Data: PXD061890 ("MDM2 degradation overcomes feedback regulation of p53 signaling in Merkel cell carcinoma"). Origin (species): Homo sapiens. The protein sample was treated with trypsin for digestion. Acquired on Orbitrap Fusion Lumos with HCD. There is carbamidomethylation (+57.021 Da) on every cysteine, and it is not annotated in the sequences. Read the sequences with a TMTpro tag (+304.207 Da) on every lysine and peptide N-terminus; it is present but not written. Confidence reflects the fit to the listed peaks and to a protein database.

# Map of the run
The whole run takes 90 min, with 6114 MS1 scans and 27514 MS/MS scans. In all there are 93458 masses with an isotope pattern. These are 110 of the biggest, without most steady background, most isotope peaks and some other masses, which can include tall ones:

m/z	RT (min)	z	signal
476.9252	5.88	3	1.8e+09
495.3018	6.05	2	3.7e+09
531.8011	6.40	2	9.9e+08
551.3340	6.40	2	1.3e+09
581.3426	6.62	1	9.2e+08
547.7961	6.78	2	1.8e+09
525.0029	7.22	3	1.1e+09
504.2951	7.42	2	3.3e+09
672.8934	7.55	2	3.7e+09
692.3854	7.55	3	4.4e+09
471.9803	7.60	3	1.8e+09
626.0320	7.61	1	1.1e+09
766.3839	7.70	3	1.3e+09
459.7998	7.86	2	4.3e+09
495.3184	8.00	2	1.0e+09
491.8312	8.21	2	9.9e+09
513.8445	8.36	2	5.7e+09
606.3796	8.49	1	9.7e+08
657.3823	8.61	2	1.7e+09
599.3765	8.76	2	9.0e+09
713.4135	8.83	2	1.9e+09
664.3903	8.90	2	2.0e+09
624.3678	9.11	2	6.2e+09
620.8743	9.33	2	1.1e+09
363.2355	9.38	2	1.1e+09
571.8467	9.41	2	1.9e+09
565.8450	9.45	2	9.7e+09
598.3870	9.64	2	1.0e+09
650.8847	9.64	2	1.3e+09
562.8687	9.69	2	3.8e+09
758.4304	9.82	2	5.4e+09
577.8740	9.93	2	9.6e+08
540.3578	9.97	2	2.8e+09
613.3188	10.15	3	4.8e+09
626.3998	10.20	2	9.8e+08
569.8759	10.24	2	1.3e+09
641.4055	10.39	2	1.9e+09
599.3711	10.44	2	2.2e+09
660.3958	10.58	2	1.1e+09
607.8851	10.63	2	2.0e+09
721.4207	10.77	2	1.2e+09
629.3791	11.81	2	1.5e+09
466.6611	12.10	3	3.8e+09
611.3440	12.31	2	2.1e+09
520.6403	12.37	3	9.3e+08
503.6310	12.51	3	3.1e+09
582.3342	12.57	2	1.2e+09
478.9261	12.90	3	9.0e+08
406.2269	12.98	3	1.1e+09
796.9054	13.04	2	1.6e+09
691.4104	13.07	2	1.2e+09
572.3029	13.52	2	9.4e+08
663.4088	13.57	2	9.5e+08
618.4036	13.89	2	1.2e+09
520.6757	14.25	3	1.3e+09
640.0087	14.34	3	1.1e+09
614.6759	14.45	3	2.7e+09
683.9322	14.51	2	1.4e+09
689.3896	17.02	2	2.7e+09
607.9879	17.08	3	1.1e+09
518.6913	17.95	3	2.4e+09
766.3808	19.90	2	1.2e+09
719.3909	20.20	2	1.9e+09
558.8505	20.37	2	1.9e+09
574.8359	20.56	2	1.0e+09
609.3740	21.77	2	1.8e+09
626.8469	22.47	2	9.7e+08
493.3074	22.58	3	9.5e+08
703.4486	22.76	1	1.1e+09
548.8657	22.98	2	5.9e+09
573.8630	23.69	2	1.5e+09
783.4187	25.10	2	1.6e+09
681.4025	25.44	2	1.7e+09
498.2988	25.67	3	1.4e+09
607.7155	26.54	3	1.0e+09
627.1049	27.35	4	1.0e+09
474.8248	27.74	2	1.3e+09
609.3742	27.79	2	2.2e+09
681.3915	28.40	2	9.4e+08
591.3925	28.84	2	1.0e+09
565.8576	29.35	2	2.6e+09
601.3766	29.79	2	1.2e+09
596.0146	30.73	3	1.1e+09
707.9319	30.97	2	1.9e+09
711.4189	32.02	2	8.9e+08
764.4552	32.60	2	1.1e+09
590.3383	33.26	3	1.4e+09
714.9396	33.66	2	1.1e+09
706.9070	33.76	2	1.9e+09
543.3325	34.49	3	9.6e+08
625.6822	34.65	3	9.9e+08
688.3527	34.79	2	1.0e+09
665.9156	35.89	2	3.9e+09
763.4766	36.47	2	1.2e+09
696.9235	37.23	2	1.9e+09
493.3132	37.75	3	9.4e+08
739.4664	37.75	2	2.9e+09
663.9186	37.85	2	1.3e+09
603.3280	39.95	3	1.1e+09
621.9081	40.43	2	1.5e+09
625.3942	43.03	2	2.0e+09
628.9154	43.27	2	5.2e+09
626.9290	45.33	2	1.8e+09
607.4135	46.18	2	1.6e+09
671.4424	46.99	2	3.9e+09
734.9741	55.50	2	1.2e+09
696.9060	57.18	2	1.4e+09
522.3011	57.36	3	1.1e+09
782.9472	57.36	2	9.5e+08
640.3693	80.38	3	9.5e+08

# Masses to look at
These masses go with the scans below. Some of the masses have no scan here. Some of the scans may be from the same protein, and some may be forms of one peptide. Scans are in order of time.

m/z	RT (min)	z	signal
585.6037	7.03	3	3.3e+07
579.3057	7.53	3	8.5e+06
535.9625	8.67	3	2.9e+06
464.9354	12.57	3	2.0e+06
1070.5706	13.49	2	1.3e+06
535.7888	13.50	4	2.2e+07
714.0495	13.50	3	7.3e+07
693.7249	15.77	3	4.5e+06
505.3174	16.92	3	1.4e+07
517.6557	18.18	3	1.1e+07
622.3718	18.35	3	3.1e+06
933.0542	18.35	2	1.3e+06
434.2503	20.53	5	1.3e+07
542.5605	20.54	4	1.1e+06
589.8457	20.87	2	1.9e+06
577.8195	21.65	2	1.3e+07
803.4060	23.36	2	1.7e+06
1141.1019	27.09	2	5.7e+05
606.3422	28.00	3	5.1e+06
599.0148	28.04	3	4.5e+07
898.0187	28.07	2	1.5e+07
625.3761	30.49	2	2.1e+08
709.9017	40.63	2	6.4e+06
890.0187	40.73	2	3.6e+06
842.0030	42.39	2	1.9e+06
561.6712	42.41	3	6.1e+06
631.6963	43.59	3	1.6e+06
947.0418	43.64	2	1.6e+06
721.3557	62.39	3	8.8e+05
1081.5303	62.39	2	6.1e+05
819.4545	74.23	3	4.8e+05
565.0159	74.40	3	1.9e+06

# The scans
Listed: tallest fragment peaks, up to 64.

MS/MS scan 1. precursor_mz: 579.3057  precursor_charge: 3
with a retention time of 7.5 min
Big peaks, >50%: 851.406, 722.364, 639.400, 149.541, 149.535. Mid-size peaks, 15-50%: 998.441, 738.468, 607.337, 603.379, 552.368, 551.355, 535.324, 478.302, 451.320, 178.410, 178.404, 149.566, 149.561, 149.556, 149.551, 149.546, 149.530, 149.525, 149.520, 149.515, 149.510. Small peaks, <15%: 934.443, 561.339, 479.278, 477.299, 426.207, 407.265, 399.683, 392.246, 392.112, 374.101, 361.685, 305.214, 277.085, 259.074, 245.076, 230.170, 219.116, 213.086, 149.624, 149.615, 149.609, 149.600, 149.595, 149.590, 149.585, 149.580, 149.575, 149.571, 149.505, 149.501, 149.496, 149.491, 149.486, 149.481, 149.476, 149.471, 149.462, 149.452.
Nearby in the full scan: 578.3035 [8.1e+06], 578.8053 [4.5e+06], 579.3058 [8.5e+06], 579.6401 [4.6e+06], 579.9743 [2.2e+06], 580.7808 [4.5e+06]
Ions assigned:
  639.400 y3
  722.364 b4
  851.406 b5
  552.368 y2
  607.337 b3
  451.320 y1
  998.441 b6
  738.468 y4
  392.246 b1
  479.278 b2
  374.101 DEM[Oxidation]-H2O internal
  392.112 DEM[Oxidation] internal
  305.214 tag ion
  934.443 b6-CH4SO
Candidates, best first:
1) SSQDEM[Oxidation]VSTK [almost certain]

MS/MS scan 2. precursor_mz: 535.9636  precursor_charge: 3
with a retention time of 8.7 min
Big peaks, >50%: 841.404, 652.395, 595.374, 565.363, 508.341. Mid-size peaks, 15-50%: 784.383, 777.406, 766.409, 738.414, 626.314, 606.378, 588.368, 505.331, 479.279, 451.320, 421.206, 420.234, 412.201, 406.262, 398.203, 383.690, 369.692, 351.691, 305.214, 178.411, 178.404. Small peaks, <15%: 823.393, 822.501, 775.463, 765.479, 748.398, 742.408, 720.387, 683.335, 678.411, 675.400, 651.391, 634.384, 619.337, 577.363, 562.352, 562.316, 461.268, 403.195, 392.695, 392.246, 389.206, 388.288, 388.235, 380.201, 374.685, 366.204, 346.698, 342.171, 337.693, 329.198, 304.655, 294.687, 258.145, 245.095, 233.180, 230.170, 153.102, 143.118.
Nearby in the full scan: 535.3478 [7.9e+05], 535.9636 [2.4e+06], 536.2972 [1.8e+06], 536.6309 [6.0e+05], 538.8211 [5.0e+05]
Ions assigned:
  652.395 y4
  565.363 y3
  841.404 b6
  508.341 y2
  451.320 y1
  626.314 b3
  777.406 b6-CH4SO
  479.279 b2
  784.383 b5
  305.214 tag ion
  683.335 b4
  461.268 b2-H2O
  392.246 b1
  823.393 b6-H2O
  822.501 y6
  720.387 b5-CH4SO
  619.337 b4-CH4SO
  634.384 y4-H2O
  765.479 y5
  562.316 b3-CH4SO
  258.145 GLS internal
Candidates, best first:
1) SSM[Oxidation]GTGLSGGK [almost certain]

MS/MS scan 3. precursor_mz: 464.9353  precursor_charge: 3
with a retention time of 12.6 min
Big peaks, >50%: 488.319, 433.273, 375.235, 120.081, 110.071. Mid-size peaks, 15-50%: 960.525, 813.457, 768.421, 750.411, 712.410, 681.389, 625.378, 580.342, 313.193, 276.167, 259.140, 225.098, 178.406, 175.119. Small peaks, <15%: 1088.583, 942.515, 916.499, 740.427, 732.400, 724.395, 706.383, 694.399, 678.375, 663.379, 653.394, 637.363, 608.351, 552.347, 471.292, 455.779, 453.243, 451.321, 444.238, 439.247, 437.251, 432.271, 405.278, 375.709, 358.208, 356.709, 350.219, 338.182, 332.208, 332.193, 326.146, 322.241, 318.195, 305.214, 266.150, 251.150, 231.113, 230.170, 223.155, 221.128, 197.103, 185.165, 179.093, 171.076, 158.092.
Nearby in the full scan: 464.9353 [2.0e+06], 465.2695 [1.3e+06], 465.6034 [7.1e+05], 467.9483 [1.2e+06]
Ions assigned:
  488.319 y4
  433.273 b1
  110.071 immonium H
  375.235 y3
  120.081 immonium F
  712.410 y6
  625.378 y5
  580.342 b2
  960.525 y8
  175.119 y1
  768.421 b4
  313.193 y5 2+
  813.457 y7
  681.389 b3
  750.411 b4-H2O
  259.140 y2-NH3
  276.167 y2
  225.098 SH internal
  552.347 a2
  338.182 SHL internal
  251.150 HL internal
  223.155 HL-CO internal
  405.278 a1
  305.214 tag ion
  663.379 b3-H2O
  694.399 y6-H2O
  740.427 a4
  197.103 SH-CO internal
  444.238 b5-H2O 2+
  158.092 y1-NH3
  453.243 b5 2+
  356.709 y6 2+
  608.351 y5-NH3
  942.515 y8-H2O
  653.394 a3
  437.251 SHLV internal
  471.292 y4-NH3
  358.208 y3-NH3
  350.219 HLV internal
  326.146 TSH internal
Candidates, best first:
1) QFTSHLVTR [highly likely]

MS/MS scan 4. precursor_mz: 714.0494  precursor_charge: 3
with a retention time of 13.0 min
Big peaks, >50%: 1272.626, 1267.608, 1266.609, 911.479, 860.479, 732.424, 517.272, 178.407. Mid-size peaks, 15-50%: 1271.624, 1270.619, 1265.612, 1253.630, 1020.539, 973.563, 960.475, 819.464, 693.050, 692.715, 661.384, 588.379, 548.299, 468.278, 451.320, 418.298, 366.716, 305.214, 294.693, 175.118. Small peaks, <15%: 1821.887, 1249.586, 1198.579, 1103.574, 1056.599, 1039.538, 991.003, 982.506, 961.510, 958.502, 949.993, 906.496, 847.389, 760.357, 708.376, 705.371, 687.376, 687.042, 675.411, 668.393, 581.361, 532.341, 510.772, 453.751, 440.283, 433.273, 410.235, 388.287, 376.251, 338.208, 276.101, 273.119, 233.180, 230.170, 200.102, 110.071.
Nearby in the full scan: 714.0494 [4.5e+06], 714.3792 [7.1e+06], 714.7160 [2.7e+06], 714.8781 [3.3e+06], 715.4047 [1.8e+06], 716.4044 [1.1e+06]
Ions assigned:
  860.479 b5
  732.424 b4
  451.320 y1
  548.299 b2
  693.050 prec-CH4SO 3+ isotope
  661.384 b3
  692.715 prec-CH4SO 3+
  588.379 y2
  819.464 y5
  973.563 b6
  294.693 y2 2+
  305.214 tag ion
  1020.539 y7
  366.716 y4 2+
  906.496 y6
  410.235 y5 2+
  1103.574 b7-NH3
  675.411 y3
  433.273 b1
  453.751 y6 2+
  510.772 y7 2+
  110.071 immonium H
  708.376 prec-NH3 3+
  1056.599 b7-CH4SO
  338.208 y3 2+
Candidates, best first:
1) QDLAQLM[Oxidation]NSSGSHK [almost certain]
Apparently also in the isolation window: YLSGADAGVDR, 2+, precursor 714.38. Ions: y1 175.118, y5 517.272, b2 581.361, b3 668.393, y8 760.357, y9 847.389, b6 911.479, y10 960.475, b8 1039.538, b10 1253.630

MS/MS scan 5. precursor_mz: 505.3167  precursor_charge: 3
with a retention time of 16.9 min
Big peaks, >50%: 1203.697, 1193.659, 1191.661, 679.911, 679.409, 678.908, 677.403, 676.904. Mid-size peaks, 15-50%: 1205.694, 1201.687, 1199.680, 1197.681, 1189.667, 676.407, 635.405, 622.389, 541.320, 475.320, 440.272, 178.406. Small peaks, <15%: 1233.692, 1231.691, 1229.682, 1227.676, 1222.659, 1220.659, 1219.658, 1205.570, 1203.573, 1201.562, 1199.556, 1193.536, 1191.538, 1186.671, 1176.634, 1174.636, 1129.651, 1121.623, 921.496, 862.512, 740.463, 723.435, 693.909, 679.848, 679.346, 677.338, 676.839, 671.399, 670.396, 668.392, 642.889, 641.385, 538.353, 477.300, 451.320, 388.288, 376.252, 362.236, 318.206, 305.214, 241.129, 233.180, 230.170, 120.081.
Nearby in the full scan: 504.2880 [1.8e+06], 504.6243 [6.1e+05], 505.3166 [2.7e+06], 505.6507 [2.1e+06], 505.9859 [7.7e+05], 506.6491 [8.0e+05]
Ions assigned:
  635.405 y3
  475.320 b2
  622.389 b3
  440.272 b5 2+
  451.320 y1
  538.353 y2
  120.081 immonium F
  305.214 tag ion
  318.206 y3 2+
  362.236 b1
  862.512 b5-NH3
  723.435 b4
Candidates, best first:
1) GIFTRPSK [highly likely]

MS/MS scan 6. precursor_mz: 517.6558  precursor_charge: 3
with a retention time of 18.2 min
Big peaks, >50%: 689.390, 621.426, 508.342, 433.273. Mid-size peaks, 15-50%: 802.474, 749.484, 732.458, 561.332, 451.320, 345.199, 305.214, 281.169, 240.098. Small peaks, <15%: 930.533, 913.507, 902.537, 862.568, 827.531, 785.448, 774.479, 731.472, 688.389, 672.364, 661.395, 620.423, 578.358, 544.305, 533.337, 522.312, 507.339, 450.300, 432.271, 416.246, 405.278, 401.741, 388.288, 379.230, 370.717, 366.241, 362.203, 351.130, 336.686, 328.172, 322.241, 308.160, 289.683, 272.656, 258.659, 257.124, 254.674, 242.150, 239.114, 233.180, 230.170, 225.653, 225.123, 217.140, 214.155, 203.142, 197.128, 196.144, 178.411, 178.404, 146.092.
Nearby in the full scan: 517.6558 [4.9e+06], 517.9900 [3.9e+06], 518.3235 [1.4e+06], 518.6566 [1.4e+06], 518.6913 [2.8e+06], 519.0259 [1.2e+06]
Ions assigned:
  508.342 y2
  689.390 b3
  433.273 b1
  621.426 y3
  561.332 b2
  802.474 b4
  305.214 tag ion
  451.320 y1
  749.484 y4
  732.458 y4-NH3
  930.533 b5
  661.395 a3
  242.150 QL internal
  672.364 b3-NH3
  774.479 a4
  544.305 b2-NH3
  533.337 a2
  214.155 QL-CO internal
  862.568 y5
  257.124 QQ internal
  405.278 a1
  731.472 y4-H2O
  254.674 y2 2+
  785.448 b4-NH3
  913.507 b5-NH3
  902.537 a5
Candidates, best first:
1) QQQLQLGK [almost certain]

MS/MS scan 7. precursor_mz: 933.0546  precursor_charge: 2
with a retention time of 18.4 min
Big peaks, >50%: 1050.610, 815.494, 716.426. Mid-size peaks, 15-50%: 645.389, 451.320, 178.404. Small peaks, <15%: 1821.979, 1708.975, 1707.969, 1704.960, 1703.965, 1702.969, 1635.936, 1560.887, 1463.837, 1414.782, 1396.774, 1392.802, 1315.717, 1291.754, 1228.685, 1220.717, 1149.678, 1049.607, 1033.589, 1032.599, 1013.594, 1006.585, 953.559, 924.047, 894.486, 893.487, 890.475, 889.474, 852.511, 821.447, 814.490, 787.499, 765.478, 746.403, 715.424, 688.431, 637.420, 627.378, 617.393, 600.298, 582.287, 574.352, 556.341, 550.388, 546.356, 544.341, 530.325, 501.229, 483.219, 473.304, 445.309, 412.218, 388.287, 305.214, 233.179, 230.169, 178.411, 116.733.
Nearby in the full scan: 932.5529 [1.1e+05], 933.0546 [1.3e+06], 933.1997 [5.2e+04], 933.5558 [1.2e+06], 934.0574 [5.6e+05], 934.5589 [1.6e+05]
Ions assigned:
  1050.610 y7
  815.494 b6
  716.426 b5
  451.320 y1
  645.389 b4
  473.304 b2
  574.352 b3
  637.420 y3
  1149.678 y8
  1220.717 y9
  305.214 tag ion
  550.388 y2
  852.511 y5
  787.499 a6
  1291.754 y10
  1032.599 y7-H2O
  924.047 prec-H2O 2+
  765.478 y4
  445.309 a2
  1392.802 y11
  688.431 a5
  1414.782 b12
  617.393 a4
  953.559 y6
  627.378 b4-H2O
  1315.717 b11
  1033.589 y7-NH3
  1013.594 b8
  1463.837 y12
  1396.774 b12-H2O
  546.356 a3
  1228.685 b10
  556.341 b3-H2O
  600.298 PTSQSV internal
  501.229 PTSQS internal
Candidates, best first:
1) PATAAVPTSQSVK [almost certain]

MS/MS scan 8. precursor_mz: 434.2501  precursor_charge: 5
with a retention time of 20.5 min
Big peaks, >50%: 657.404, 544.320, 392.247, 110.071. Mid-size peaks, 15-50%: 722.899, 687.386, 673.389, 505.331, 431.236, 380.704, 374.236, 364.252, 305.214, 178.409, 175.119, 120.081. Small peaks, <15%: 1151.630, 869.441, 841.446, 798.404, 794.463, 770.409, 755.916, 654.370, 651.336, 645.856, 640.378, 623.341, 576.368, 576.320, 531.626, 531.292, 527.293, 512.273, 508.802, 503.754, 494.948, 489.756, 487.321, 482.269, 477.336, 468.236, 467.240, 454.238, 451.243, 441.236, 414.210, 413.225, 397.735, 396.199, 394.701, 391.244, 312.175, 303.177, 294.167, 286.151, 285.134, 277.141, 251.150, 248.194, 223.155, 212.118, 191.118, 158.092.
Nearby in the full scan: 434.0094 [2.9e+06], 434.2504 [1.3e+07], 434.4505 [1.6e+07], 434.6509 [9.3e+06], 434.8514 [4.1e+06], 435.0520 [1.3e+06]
Ions assigned:
  392.247 b1
  110.071 immonium H
  544.320 y4
  657.404 y5
  120.081 immonium F
  431.236 y3
  505.331 b2
  687.386 b9 2+
  175.119 y1
  364.252 a1
  305.214 tag ion
  722.899 y11 2+
  576.368 b3
  414.210 y3-NH3
  794.463 y6
  1151.630 y9
  294.167 HR internal
  482.269 y11 3+
  576.320 y9 2+
  654.370 y10 2+
  303.177 y2
  477.336 a2
  286.151 y2-NH3
  397.735 y6 2+
  285.134 FH internal
  487.321 b2-H2O
  512.273 AFHR internal
  531.626 y12 3+ isotope
  441.236 FHR internal
  645.856 y10-NH3 2+
  158.092 y1-NH3
  531.292 y12 3+
  413.225 y3-H2O
  527.293 y4-NH3
  755.916 b10 2+
  251.150 HL internal
  223.155 HL-CO internal
  640.378 y5-NH3
  508.802 b6 2+
Candidates, best first:
1) SLAFHRPPYHLLQQR [almost certain]

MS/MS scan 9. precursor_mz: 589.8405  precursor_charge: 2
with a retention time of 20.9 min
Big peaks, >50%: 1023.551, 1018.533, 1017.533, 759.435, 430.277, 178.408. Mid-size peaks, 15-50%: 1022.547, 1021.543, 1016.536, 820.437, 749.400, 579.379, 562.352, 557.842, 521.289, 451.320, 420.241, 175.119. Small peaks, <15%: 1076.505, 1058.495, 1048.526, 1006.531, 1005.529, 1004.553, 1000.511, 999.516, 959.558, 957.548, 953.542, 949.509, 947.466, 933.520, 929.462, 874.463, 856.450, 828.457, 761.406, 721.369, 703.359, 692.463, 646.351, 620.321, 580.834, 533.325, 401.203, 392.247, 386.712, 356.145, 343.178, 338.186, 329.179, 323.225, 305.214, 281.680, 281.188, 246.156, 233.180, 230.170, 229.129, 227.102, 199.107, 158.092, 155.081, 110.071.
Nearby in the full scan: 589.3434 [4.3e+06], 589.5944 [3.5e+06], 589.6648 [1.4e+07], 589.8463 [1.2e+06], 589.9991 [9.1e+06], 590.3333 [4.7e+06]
Ions assigned:
  759.435 y7
  430.277 y4
  420.241 b1
  175.119 y1
  749.400 b4
  820.437 b5
  305.214 tag ion
  933.520 b6
  229.129 y2-NH3
  580.834 prec-H2O 2+
  646.351 y6
  158.092 y1-NH3
  533.325 b2
  246.156 y2
  1004.553 b7
  401.203 LTDA internal
  392.247 a1
Candidates, best first:
1) N[Deamidated]LTDAIAR [almost certain]

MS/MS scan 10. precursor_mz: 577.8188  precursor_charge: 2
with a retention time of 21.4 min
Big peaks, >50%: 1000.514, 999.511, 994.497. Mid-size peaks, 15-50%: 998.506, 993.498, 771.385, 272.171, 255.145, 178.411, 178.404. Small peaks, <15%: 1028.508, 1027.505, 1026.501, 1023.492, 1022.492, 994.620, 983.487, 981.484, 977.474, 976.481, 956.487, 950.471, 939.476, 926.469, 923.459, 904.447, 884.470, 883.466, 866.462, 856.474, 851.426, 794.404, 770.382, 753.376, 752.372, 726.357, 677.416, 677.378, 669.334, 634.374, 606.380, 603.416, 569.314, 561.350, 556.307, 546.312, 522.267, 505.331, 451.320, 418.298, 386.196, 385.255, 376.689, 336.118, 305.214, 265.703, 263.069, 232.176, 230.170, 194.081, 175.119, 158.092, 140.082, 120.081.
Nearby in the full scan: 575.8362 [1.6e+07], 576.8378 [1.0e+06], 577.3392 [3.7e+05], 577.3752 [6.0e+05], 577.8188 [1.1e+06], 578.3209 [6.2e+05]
Ions assigned:
  255.145 y2-NH3
  272.171 y2
  770.382 b4
  175.119 y1
  522.267 b2
  669.334 b3
  120.081 immonium F
  883.466 b5
  752.372 b4-H2O
  305.214 tag ion
  158.092 y1-NH3
  385.255 y3
Candidates, best first:
1) GCFTLPR [almost certain]

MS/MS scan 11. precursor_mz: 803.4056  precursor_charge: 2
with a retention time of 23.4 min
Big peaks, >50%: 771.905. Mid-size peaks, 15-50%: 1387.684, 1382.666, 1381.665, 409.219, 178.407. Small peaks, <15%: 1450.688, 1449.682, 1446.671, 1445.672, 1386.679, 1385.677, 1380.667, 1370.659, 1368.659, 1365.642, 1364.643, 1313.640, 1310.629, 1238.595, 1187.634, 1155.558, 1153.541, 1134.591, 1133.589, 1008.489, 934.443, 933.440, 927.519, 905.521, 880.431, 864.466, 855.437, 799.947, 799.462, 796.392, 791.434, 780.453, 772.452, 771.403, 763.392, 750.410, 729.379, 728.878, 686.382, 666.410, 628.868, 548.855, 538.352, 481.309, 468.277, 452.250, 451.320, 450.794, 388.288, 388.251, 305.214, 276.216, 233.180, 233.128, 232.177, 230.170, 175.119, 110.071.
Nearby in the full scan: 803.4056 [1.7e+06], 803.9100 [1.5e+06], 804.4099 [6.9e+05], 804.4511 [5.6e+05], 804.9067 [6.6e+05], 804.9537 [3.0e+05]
Ions assigned:
  409.219 y3
  175.119 y1
  305.214 tag ion
  771.403 prec-CH4SO 2+
  452.250 b1
  791.434 b4-CH4SO
  1133.589 b7-CH4SO
  855.437 b4
Candidates, best first:
1) M[Oxidation]FQQINDSFR [about even]

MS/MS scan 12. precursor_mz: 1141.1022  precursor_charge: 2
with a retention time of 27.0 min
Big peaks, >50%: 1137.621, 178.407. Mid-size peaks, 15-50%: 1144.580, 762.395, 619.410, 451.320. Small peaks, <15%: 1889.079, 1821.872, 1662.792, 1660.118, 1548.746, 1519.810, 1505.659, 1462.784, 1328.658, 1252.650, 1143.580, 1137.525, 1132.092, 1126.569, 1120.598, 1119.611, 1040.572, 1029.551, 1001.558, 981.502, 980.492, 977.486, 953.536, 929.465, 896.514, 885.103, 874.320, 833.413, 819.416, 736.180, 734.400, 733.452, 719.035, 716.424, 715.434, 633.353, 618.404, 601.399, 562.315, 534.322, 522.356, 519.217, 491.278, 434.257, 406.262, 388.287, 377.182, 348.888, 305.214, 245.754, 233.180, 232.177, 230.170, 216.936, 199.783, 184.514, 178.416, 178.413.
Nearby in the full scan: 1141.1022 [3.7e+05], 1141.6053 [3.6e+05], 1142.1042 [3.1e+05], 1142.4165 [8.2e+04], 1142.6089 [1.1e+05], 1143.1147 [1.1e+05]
Ions assigned:
  1137.621 y8
  1144.580 b9
  619.410 y3
  762.395 b5
  451.320 y1
  633.353 b4
  819.416 b6
  733.452 y4
  562.315 b3
  434.257 b1
  1029.551 b8
  953.536 y6
  1252.650 y9
  1662.792 b14
  1519.810 y12
  1548.746 b13
  1119.611 y8-H2O
  734.400 a5
  491.278 b2
  534.322 a3
  1132.092 prec-H2O 2+
  1001.558 a8
  896.514 y5
  1120.598 y8-NH3
  305.214 tag ion
  1462.784 y11
  522.356 y2
  1126.569 b9-H2O
  406.262 a1
  1328.658 b11
  716.424 y4-NH3
  1040.572 y7
  601.399 y3-H2O
  519.217 PSGYN internal
Candidates, best first:
1) EGAAEGPLDPSGYNPAK [almost certain]

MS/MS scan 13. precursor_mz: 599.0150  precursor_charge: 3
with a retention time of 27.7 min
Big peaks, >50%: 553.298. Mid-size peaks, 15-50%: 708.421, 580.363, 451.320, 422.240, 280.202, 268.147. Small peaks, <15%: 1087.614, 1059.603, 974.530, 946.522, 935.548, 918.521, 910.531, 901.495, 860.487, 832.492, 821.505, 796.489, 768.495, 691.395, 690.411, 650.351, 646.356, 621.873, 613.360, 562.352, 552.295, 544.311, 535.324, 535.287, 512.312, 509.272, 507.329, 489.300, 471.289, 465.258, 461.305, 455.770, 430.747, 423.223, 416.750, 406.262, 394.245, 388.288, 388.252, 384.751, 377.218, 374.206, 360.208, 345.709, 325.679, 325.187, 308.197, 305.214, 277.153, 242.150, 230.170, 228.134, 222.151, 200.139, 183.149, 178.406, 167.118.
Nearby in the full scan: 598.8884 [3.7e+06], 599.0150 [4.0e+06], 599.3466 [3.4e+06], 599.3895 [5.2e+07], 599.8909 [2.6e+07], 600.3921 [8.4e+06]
Ions assigned:
  553.298 b2
  580.363 y2
  451.320 y1
  708.421 y3
  422.240 PPIN internal
  489.300 b2-CH4SO
  406.262 b1
  691.395 y3-NH3
  935.548 y5
  974.530 b6
  821.505 y4
  860.487 b5
  345.709 y3-H2O 2+
  535.324 PPINL internal
  535.287 b2-H2O
  562.352 y2-H2O
  200.139 IN-CO internal
  305.214 tag ion
  690.411 y3-H2O
  832.492 a5
  910.531 b6-CH4SO
  308.197 PPI internal
  796.489 b5-CH4SO
  918.521 y5-NH3
  621.873 y8 2+
  650.351 b3
  325.187 PIN internal
  228.134 IN internal
  1087.614 b7
  242.150 LQ internal
  613.360 y8-NH3 2+
Candidates, best first:
1) TM[Oxidation]PPINLQEK [almost certain]

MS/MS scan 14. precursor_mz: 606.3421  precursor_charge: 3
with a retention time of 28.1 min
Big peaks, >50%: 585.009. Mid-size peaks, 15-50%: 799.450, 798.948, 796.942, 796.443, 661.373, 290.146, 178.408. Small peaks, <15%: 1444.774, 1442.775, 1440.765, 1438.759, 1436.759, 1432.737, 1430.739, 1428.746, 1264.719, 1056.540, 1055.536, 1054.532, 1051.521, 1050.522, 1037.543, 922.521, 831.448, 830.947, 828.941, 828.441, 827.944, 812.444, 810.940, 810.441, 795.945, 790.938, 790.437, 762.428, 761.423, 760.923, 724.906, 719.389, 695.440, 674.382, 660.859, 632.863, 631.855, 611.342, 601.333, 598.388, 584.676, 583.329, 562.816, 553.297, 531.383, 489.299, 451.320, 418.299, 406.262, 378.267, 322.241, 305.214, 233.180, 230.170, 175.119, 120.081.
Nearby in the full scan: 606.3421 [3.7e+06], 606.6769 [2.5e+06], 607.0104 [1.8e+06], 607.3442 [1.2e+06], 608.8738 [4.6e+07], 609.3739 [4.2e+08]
Ions assigned: no ion series assigned
Candidates, best first: unassigned

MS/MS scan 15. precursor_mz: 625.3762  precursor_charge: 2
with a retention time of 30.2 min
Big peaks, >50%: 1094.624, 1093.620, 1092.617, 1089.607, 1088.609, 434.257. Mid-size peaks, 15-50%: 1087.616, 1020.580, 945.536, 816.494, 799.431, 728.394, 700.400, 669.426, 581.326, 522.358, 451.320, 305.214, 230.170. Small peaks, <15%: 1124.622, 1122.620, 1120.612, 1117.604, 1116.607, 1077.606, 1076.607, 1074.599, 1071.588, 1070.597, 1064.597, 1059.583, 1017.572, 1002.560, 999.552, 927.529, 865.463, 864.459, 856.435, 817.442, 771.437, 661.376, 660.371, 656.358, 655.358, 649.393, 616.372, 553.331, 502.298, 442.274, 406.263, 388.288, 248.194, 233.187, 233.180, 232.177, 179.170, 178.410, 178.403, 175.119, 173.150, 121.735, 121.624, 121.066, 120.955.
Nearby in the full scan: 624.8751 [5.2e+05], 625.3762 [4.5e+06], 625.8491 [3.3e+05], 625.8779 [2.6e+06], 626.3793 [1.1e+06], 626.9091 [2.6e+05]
Ions assigned: no ion series assigned
Candidates, best first: no reliable match

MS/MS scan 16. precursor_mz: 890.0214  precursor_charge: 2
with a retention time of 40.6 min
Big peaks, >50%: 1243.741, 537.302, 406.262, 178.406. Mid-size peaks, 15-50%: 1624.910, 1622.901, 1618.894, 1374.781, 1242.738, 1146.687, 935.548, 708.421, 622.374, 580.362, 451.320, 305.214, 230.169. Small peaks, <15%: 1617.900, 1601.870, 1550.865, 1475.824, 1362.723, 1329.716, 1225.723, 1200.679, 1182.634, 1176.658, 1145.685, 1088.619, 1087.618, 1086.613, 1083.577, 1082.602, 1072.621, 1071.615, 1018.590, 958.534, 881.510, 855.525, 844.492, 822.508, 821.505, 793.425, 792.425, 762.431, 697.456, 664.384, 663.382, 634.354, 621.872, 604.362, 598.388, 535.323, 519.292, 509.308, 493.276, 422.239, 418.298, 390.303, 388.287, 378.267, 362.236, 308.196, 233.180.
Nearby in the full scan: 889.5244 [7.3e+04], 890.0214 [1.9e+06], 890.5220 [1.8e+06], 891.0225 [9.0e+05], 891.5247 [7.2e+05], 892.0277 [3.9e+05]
Against scan 13, this peptide measures about 15.99 Da lighter. Recurring here: scan 13's b1, y1, y2, y3, y4, y5 and y8 2+. Moved by the same mass: that scan's b2 to 537.302, b3 to 634.354, b5 to 844.492, b6 to 958.534, b7 to 1071.615.
Ions assigned:
  537.302 b2
  406.262 b1
  1242.738 y8
  451.320 y1
  305.214 tag ion
  935.548 y5
  708.421 y3
  580.362 y2
  621.872 y8 2+
  509.308 a2
  519.292 b2-H2O
  822.508 y4 isotope
  881.510 prec-NH3 2+
  821.505 y4
  958.534 b6
  844.492 b5
  1145.685 y7
  422.239 PPIN internal
  634.354 b3
  1071.615 b7
  535.323 PPINL internal
  378.267 a1
  663.382 PPINLQ internal
  308.196 PPI internal
Candidates, best first:
1) TMPPINLQEK [almost certain]

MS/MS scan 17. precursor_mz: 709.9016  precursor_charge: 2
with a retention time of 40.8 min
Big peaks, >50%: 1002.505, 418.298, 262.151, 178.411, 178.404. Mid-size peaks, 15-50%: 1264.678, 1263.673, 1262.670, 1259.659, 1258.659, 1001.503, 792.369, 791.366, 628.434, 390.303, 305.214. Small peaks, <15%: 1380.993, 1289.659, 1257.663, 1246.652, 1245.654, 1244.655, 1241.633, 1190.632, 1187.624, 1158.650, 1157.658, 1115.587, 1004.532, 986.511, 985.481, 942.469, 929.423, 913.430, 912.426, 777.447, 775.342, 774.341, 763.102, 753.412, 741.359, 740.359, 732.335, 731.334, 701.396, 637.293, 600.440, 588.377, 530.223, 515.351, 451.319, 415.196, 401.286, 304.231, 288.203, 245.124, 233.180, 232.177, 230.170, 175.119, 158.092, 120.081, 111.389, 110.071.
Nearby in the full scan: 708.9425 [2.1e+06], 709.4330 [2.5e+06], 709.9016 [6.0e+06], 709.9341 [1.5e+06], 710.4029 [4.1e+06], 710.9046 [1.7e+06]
Ions assigned:
  262.151 y2
  418.298 b1
  1001.503 y9
  390.303 a1
  305.214 tag ion
  628.434 b3
  791.366 y7
  175.119 y1
  530.223 PGPYD internal
  774.341 y7-NH3
  600.440 a3
  158.092 y1-NH3
  415.196 PGPY internal
  245.124 y2-NH3
  515.351 b2
  637.293 y5
  1157.658 b8
Candidates, best first:
1) LPLPGPYDSR [almost certain]

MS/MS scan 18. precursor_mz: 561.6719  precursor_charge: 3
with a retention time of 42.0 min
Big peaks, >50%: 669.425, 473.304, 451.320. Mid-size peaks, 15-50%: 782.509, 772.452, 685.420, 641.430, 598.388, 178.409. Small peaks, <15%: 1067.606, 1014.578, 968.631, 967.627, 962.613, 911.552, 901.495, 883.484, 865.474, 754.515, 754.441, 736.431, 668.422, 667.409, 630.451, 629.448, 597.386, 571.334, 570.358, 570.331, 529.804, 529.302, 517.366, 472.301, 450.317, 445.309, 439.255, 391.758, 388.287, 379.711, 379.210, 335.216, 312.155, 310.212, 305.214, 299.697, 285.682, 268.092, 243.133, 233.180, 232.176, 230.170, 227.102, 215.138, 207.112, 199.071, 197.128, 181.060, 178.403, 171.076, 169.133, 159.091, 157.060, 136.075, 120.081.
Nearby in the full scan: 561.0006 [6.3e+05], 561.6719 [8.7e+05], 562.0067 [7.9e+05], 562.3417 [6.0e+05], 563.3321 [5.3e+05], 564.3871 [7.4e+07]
Ions assigned:
  669.425 b4
  473.304 b2
  451.320 y1
  598.388 y2
  782.509 b5
  772.452 y4
  685.420 y3
  641.430 a4
  120.081 immonium F
  901.495 y5
  243.133 LE internal
  911.552 b6
  305.214 tag ion
  215.138 LE-CO internal
  445.309 a2
  883.484 y5-H2O
  169.133 PV-CO internal
  299.697 y2 2+
  1067.606 b8-H2O
  570.358 b3
  754.515 a5
  439.255 PVLE internal
  1014.578 y6
  667.409 y3-H2O
  310.212 PVL internal
  754.441 y4-H2O
  197.128 PV internal
Candidates, best first:
1) PAPVLESSFK [almost certain]

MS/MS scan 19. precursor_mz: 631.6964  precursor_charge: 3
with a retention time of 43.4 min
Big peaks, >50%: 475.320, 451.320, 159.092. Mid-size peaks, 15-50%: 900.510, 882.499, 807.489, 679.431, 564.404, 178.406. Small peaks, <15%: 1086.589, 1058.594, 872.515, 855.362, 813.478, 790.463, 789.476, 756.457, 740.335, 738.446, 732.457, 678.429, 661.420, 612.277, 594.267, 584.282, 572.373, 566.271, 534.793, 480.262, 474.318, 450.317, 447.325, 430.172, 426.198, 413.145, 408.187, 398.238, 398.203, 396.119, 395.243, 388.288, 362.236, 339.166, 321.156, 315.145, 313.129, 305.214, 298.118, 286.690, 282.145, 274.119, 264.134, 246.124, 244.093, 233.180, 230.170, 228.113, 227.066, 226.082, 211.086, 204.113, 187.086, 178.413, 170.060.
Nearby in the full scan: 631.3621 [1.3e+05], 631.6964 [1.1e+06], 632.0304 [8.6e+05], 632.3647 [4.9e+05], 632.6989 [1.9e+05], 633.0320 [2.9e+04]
Ions assigned:
  475.320 b2
  159.092 immonium W
  451.320 y1
  679.431 y3
  900.510 b7
  564.404 y2
  882.499 b7-H2O
  807.489 y4
  362.236 b1
  790.463 y4-NH3
  447.325 a2
  813.478 b6
  426.198 PPSGS internal
  395.243 y4-H2O 2+
  756.457 b5
  872.515 a7
  572.373 b3
  315.145 WQ internal
  246.124 SW-CO internal
  274.119 SW internal
  305.214 tag ion
  789.476 y4-H2O
  430.172 WQD internal
  1058.594 a8
  244.093 QD internal
  339.166 PPSG internal
  612.277 PPSGSW internal
  1086.589 b8
  282.145 PPS internal
  661.420 y3-H2O
  264.134 PPS-H2O internal
  738.446 b5-H2O
Candidates, best first:
1) GLPPSGSWQDLK [almost certain]

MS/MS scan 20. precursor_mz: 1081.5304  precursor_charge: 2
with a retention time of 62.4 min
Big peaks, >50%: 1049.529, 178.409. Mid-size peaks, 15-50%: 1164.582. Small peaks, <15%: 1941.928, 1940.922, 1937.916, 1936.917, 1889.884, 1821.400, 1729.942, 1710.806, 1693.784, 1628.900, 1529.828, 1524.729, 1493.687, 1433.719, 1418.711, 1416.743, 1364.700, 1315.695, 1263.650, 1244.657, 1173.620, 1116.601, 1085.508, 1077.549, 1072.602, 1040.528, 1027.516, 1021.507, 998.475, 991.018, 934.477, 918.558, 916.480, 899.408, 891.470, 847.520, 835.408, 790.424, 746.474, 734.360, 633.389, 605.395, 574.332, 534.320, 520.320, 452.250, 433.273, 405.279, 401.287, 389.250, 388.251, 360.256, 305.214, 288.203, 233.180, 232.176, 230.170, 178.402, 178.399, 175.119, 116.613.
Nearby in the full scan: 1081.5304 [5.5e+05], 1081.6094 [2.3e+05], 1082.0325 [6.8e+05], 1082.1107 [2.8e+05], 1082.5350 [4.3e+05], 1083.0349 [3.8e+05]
Ions assigned:
  1049.529 prec-CH4SO 2+
  1164.582 y9
  175.119 y1
  1710.806 y13
  1364.700 y11
  1524.729 y12
  1263.650 y10
  452.250 b1
  1077.549 y8
  891.470 y7
  835.408 b4-CH4SO
  934.477 b5-CH4SO
  305.214 tag ion
  998.475 b5
  734.360 b3-CH4SO
  790.424 y6
  574.332 b2-CH4SO
  1021.507 b6-CH4SO
  389.250 y3
  288.203 y2
  899.408 b4
  1693.784 y13-NH3
  1085.508 b6
Candidates, best first:
1) M[Oxidation]WCTVSWTCLQTIR [almost certain]

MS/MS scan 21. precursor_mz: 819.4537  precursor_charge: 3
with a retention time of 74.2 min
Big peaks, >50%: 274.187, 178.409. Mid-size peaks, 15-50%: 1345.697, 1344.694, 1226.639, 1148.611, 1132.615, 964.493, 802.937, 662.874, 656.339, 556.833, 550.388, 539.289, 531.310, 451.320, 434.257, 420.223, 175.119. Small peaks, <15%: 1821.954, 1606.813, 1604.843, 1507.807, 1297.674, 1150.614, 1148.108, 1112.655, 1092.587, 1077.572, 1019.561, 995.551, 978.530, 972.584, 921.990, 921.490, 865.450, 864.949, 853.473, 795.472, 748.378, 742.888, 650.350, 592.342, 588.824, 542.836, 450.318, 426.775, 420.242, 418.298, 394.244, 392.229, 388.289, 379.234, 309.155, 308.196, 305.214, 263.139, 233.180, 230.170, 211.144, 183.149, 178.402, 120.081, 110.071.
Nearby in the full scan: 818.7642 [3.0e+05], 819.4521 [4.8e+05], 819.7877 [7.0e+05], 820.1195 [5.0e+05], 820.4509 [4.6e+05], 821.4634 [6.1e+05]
Ions assigned:
  274.187 y2
  1132.615 y9
  556.833 b4 2+
  1345.697 y11 isotope
  1344.694 y11
  175.119 y1
  662.874 b6 2+
  972.584 y8
  420.242 b1
  305.214 tag ion
  426.775 b2 2+
  921.990 b10 2+ isotope
  742.888 b7 2+
  120.081 immonium F
  308.196 y5 2+
  921.490 b10 2+
  1112.655 b4
  864.949 b9 2+
Candidates, best first:
1) DKPYPDCPFLLLDVR [almost certain]

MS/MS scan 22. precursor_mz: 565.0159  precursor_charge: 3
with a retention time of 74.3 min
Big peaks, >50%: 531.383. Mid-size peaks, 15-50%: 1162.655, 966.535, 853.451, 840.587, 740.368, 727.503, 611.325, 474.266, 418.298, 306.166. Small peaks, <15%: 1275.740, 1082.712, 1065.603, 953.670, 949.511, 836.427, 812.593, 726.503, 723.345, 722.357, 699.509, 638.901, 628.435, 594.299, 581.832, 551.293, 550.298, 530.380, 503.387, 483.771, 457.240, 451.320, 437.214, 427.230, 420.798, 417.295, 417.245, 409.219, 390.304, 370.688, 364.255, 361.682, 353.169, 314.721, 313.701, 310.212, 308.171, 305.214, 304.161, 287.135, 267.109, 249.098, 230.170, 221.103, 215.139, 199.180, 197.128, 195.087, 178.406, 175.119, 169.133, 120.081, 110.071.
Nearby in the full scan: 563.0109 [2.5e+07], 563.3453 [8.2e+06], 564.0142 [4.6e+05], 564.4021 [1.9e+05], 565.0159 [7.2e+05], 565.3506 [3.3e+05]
Ions assigned:
  531.383 b2
  727.503 b4
  853.451 y7
  611.325 y5
  418.298 b1
  740.368 y6
  966.535 y8
  474.266 y4
  1162.655 y10
  840.587 b5
  306.166 y5 2+
  175.119 y1
  110.071 immonium H
  1065.603 y9
  699.509 a4
  169.133 PV-CO internal
  361.682 y6-H2O 2+
  722.357 y6-H2O
  427.230 y7 2+
  390.304 a1
  483.771 y8 2+
  1082.712 b7
  581.832 y10 2+
  437.214 LEHG internal
  310.212 IPV internal
  594.299 y5-NH3
  1275.740 y11
  305.214 tag ion
  197.128 PV internal
  370.688 y6 2+
  267.109 EH internal
  417.245 y3
  953.670 b6
  628.435 b3
  503.387 a2
  304.161 y2
  249.098 EH-H2O internal
  195.087 HG internal
  836.427 y7-NH3
  949.511 y8-NH3
  308.171 HGL internal
  812.593 a5
  287.135 y2-NH3
  457.240 y4-NH3
  638.901 b9 2+
  723.345 y6-NH3
Candidates, best first:
1) IIPVLLEHGLER [almost certain]

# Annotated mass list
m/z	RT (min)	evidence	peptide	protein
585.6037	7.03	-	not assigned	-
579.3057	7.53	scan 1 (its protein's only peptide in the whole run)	SSQDEM[Oxidation]VSTK	PJA2 (rests on one peptide)
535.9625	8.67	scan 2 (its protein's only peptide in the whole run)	SSM[Oxidation]GTGLSGGK	CRY1 (rests on one peptide)
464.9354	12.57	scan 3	QFTSHLVTR	-
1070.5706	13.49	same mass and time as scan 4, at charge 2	QDLAQLM[Oxidation]NSSGSHK	COPS4
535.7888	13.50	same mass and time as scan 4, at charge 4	QDLAQLM[Oxidation]NSSGSHK	COPS4
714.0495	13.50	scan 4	QDLAQLM[Oxidation]NSSGSHK	COPS4
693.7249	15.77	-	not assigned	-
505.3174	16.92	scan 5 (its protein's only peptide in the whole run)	GIFTRPSK	CLIP1 (or a close relative) (rests on one peptide)
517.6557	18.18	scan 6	QQQLQLGK	HDAC5
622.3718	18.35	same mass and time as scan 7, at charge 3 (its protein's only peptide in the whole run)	PATAAVPTSQSVK	ZHX1 (rests on one peptide)
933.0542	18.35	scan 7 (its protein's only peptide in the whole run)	PATAAVPTSQSVK	ZHX1 (rests on one peptide)
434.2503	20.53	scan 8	SLAFHRPPYHLLQQR	EDC4
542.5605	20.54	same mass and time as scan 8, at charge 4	SLAFHRPPYHLLQQR	EDC4
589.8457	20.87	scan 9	N[Deamidated]LTDAIAR	EDC4
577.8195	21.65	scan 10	GCFTLPR	DVL3
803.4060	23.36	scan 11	M[Oxidation]FQQINDSFR (only a guess)	EDC4, if the peptide is right
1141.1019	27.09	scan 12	EGAAEGPLDPSGYNPAK	LIG1
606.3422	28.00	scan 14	not assigned	-
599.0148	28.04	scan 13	TM[Oxidation]PPINLQEK	EDC4
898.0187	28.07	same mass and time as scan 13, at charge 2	TM[Oxidation]PPINLQEK	EDC4
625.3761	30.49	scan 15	not assigned	-
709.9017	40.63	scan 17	LPLPGPYDSR	HDAC5
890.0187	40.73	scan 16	TMPPINLQEK	EDC4
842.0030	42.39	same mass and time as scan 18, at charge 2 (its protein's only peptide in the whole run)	PAPVLESSFK	AP3B2 (rests on one peptide)
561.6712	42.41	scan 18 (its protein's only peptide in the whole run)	PAPVLESSFK	AP3B2 (rests on one peptide)
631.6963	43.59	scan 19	GLPPSGSWQDLK	SRSF1 (or a close relative)
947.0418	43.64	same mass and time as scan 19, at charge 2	GLPPSGSWQDLK	SRSF1 (or a close relative)
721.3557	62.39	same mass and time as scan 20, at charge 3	M[Oxidation]WCTVSWTCLQTIR	EDC4
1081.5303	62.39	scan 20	M[Oxidation]WCTVSWTCLQTIR	EDC4
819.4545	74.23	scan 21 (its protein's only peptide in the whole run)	DKPYPDCPFLLLDVR	CEP41 (rests on one peptide)
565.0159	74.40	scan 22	IIPVLLEHGLER	LIG1

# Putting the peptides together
- Scans 6 and 17: 2 peptides of Histone deacetylase 5 (HDAC5, Q9UQL6). These scans cover residues 240-249 and 526-533 of its 1122 residues.
- Scans 8, 9, 13, 16 and 20: 4 peptides of Enhancer of mRNA-decapping protein 4 (EDC4, Q6P2E9). These scans cover residues 68-77, 382-395, 855-869 and 1093-1100 of its 1401 residues. Scan 11 may belong here too.
- Scans 12 and 22: 2 peptides of DNA ligase 1 (LIG1, P18858). These scans cover residues 254-270 and 516-527 of its 919 residues.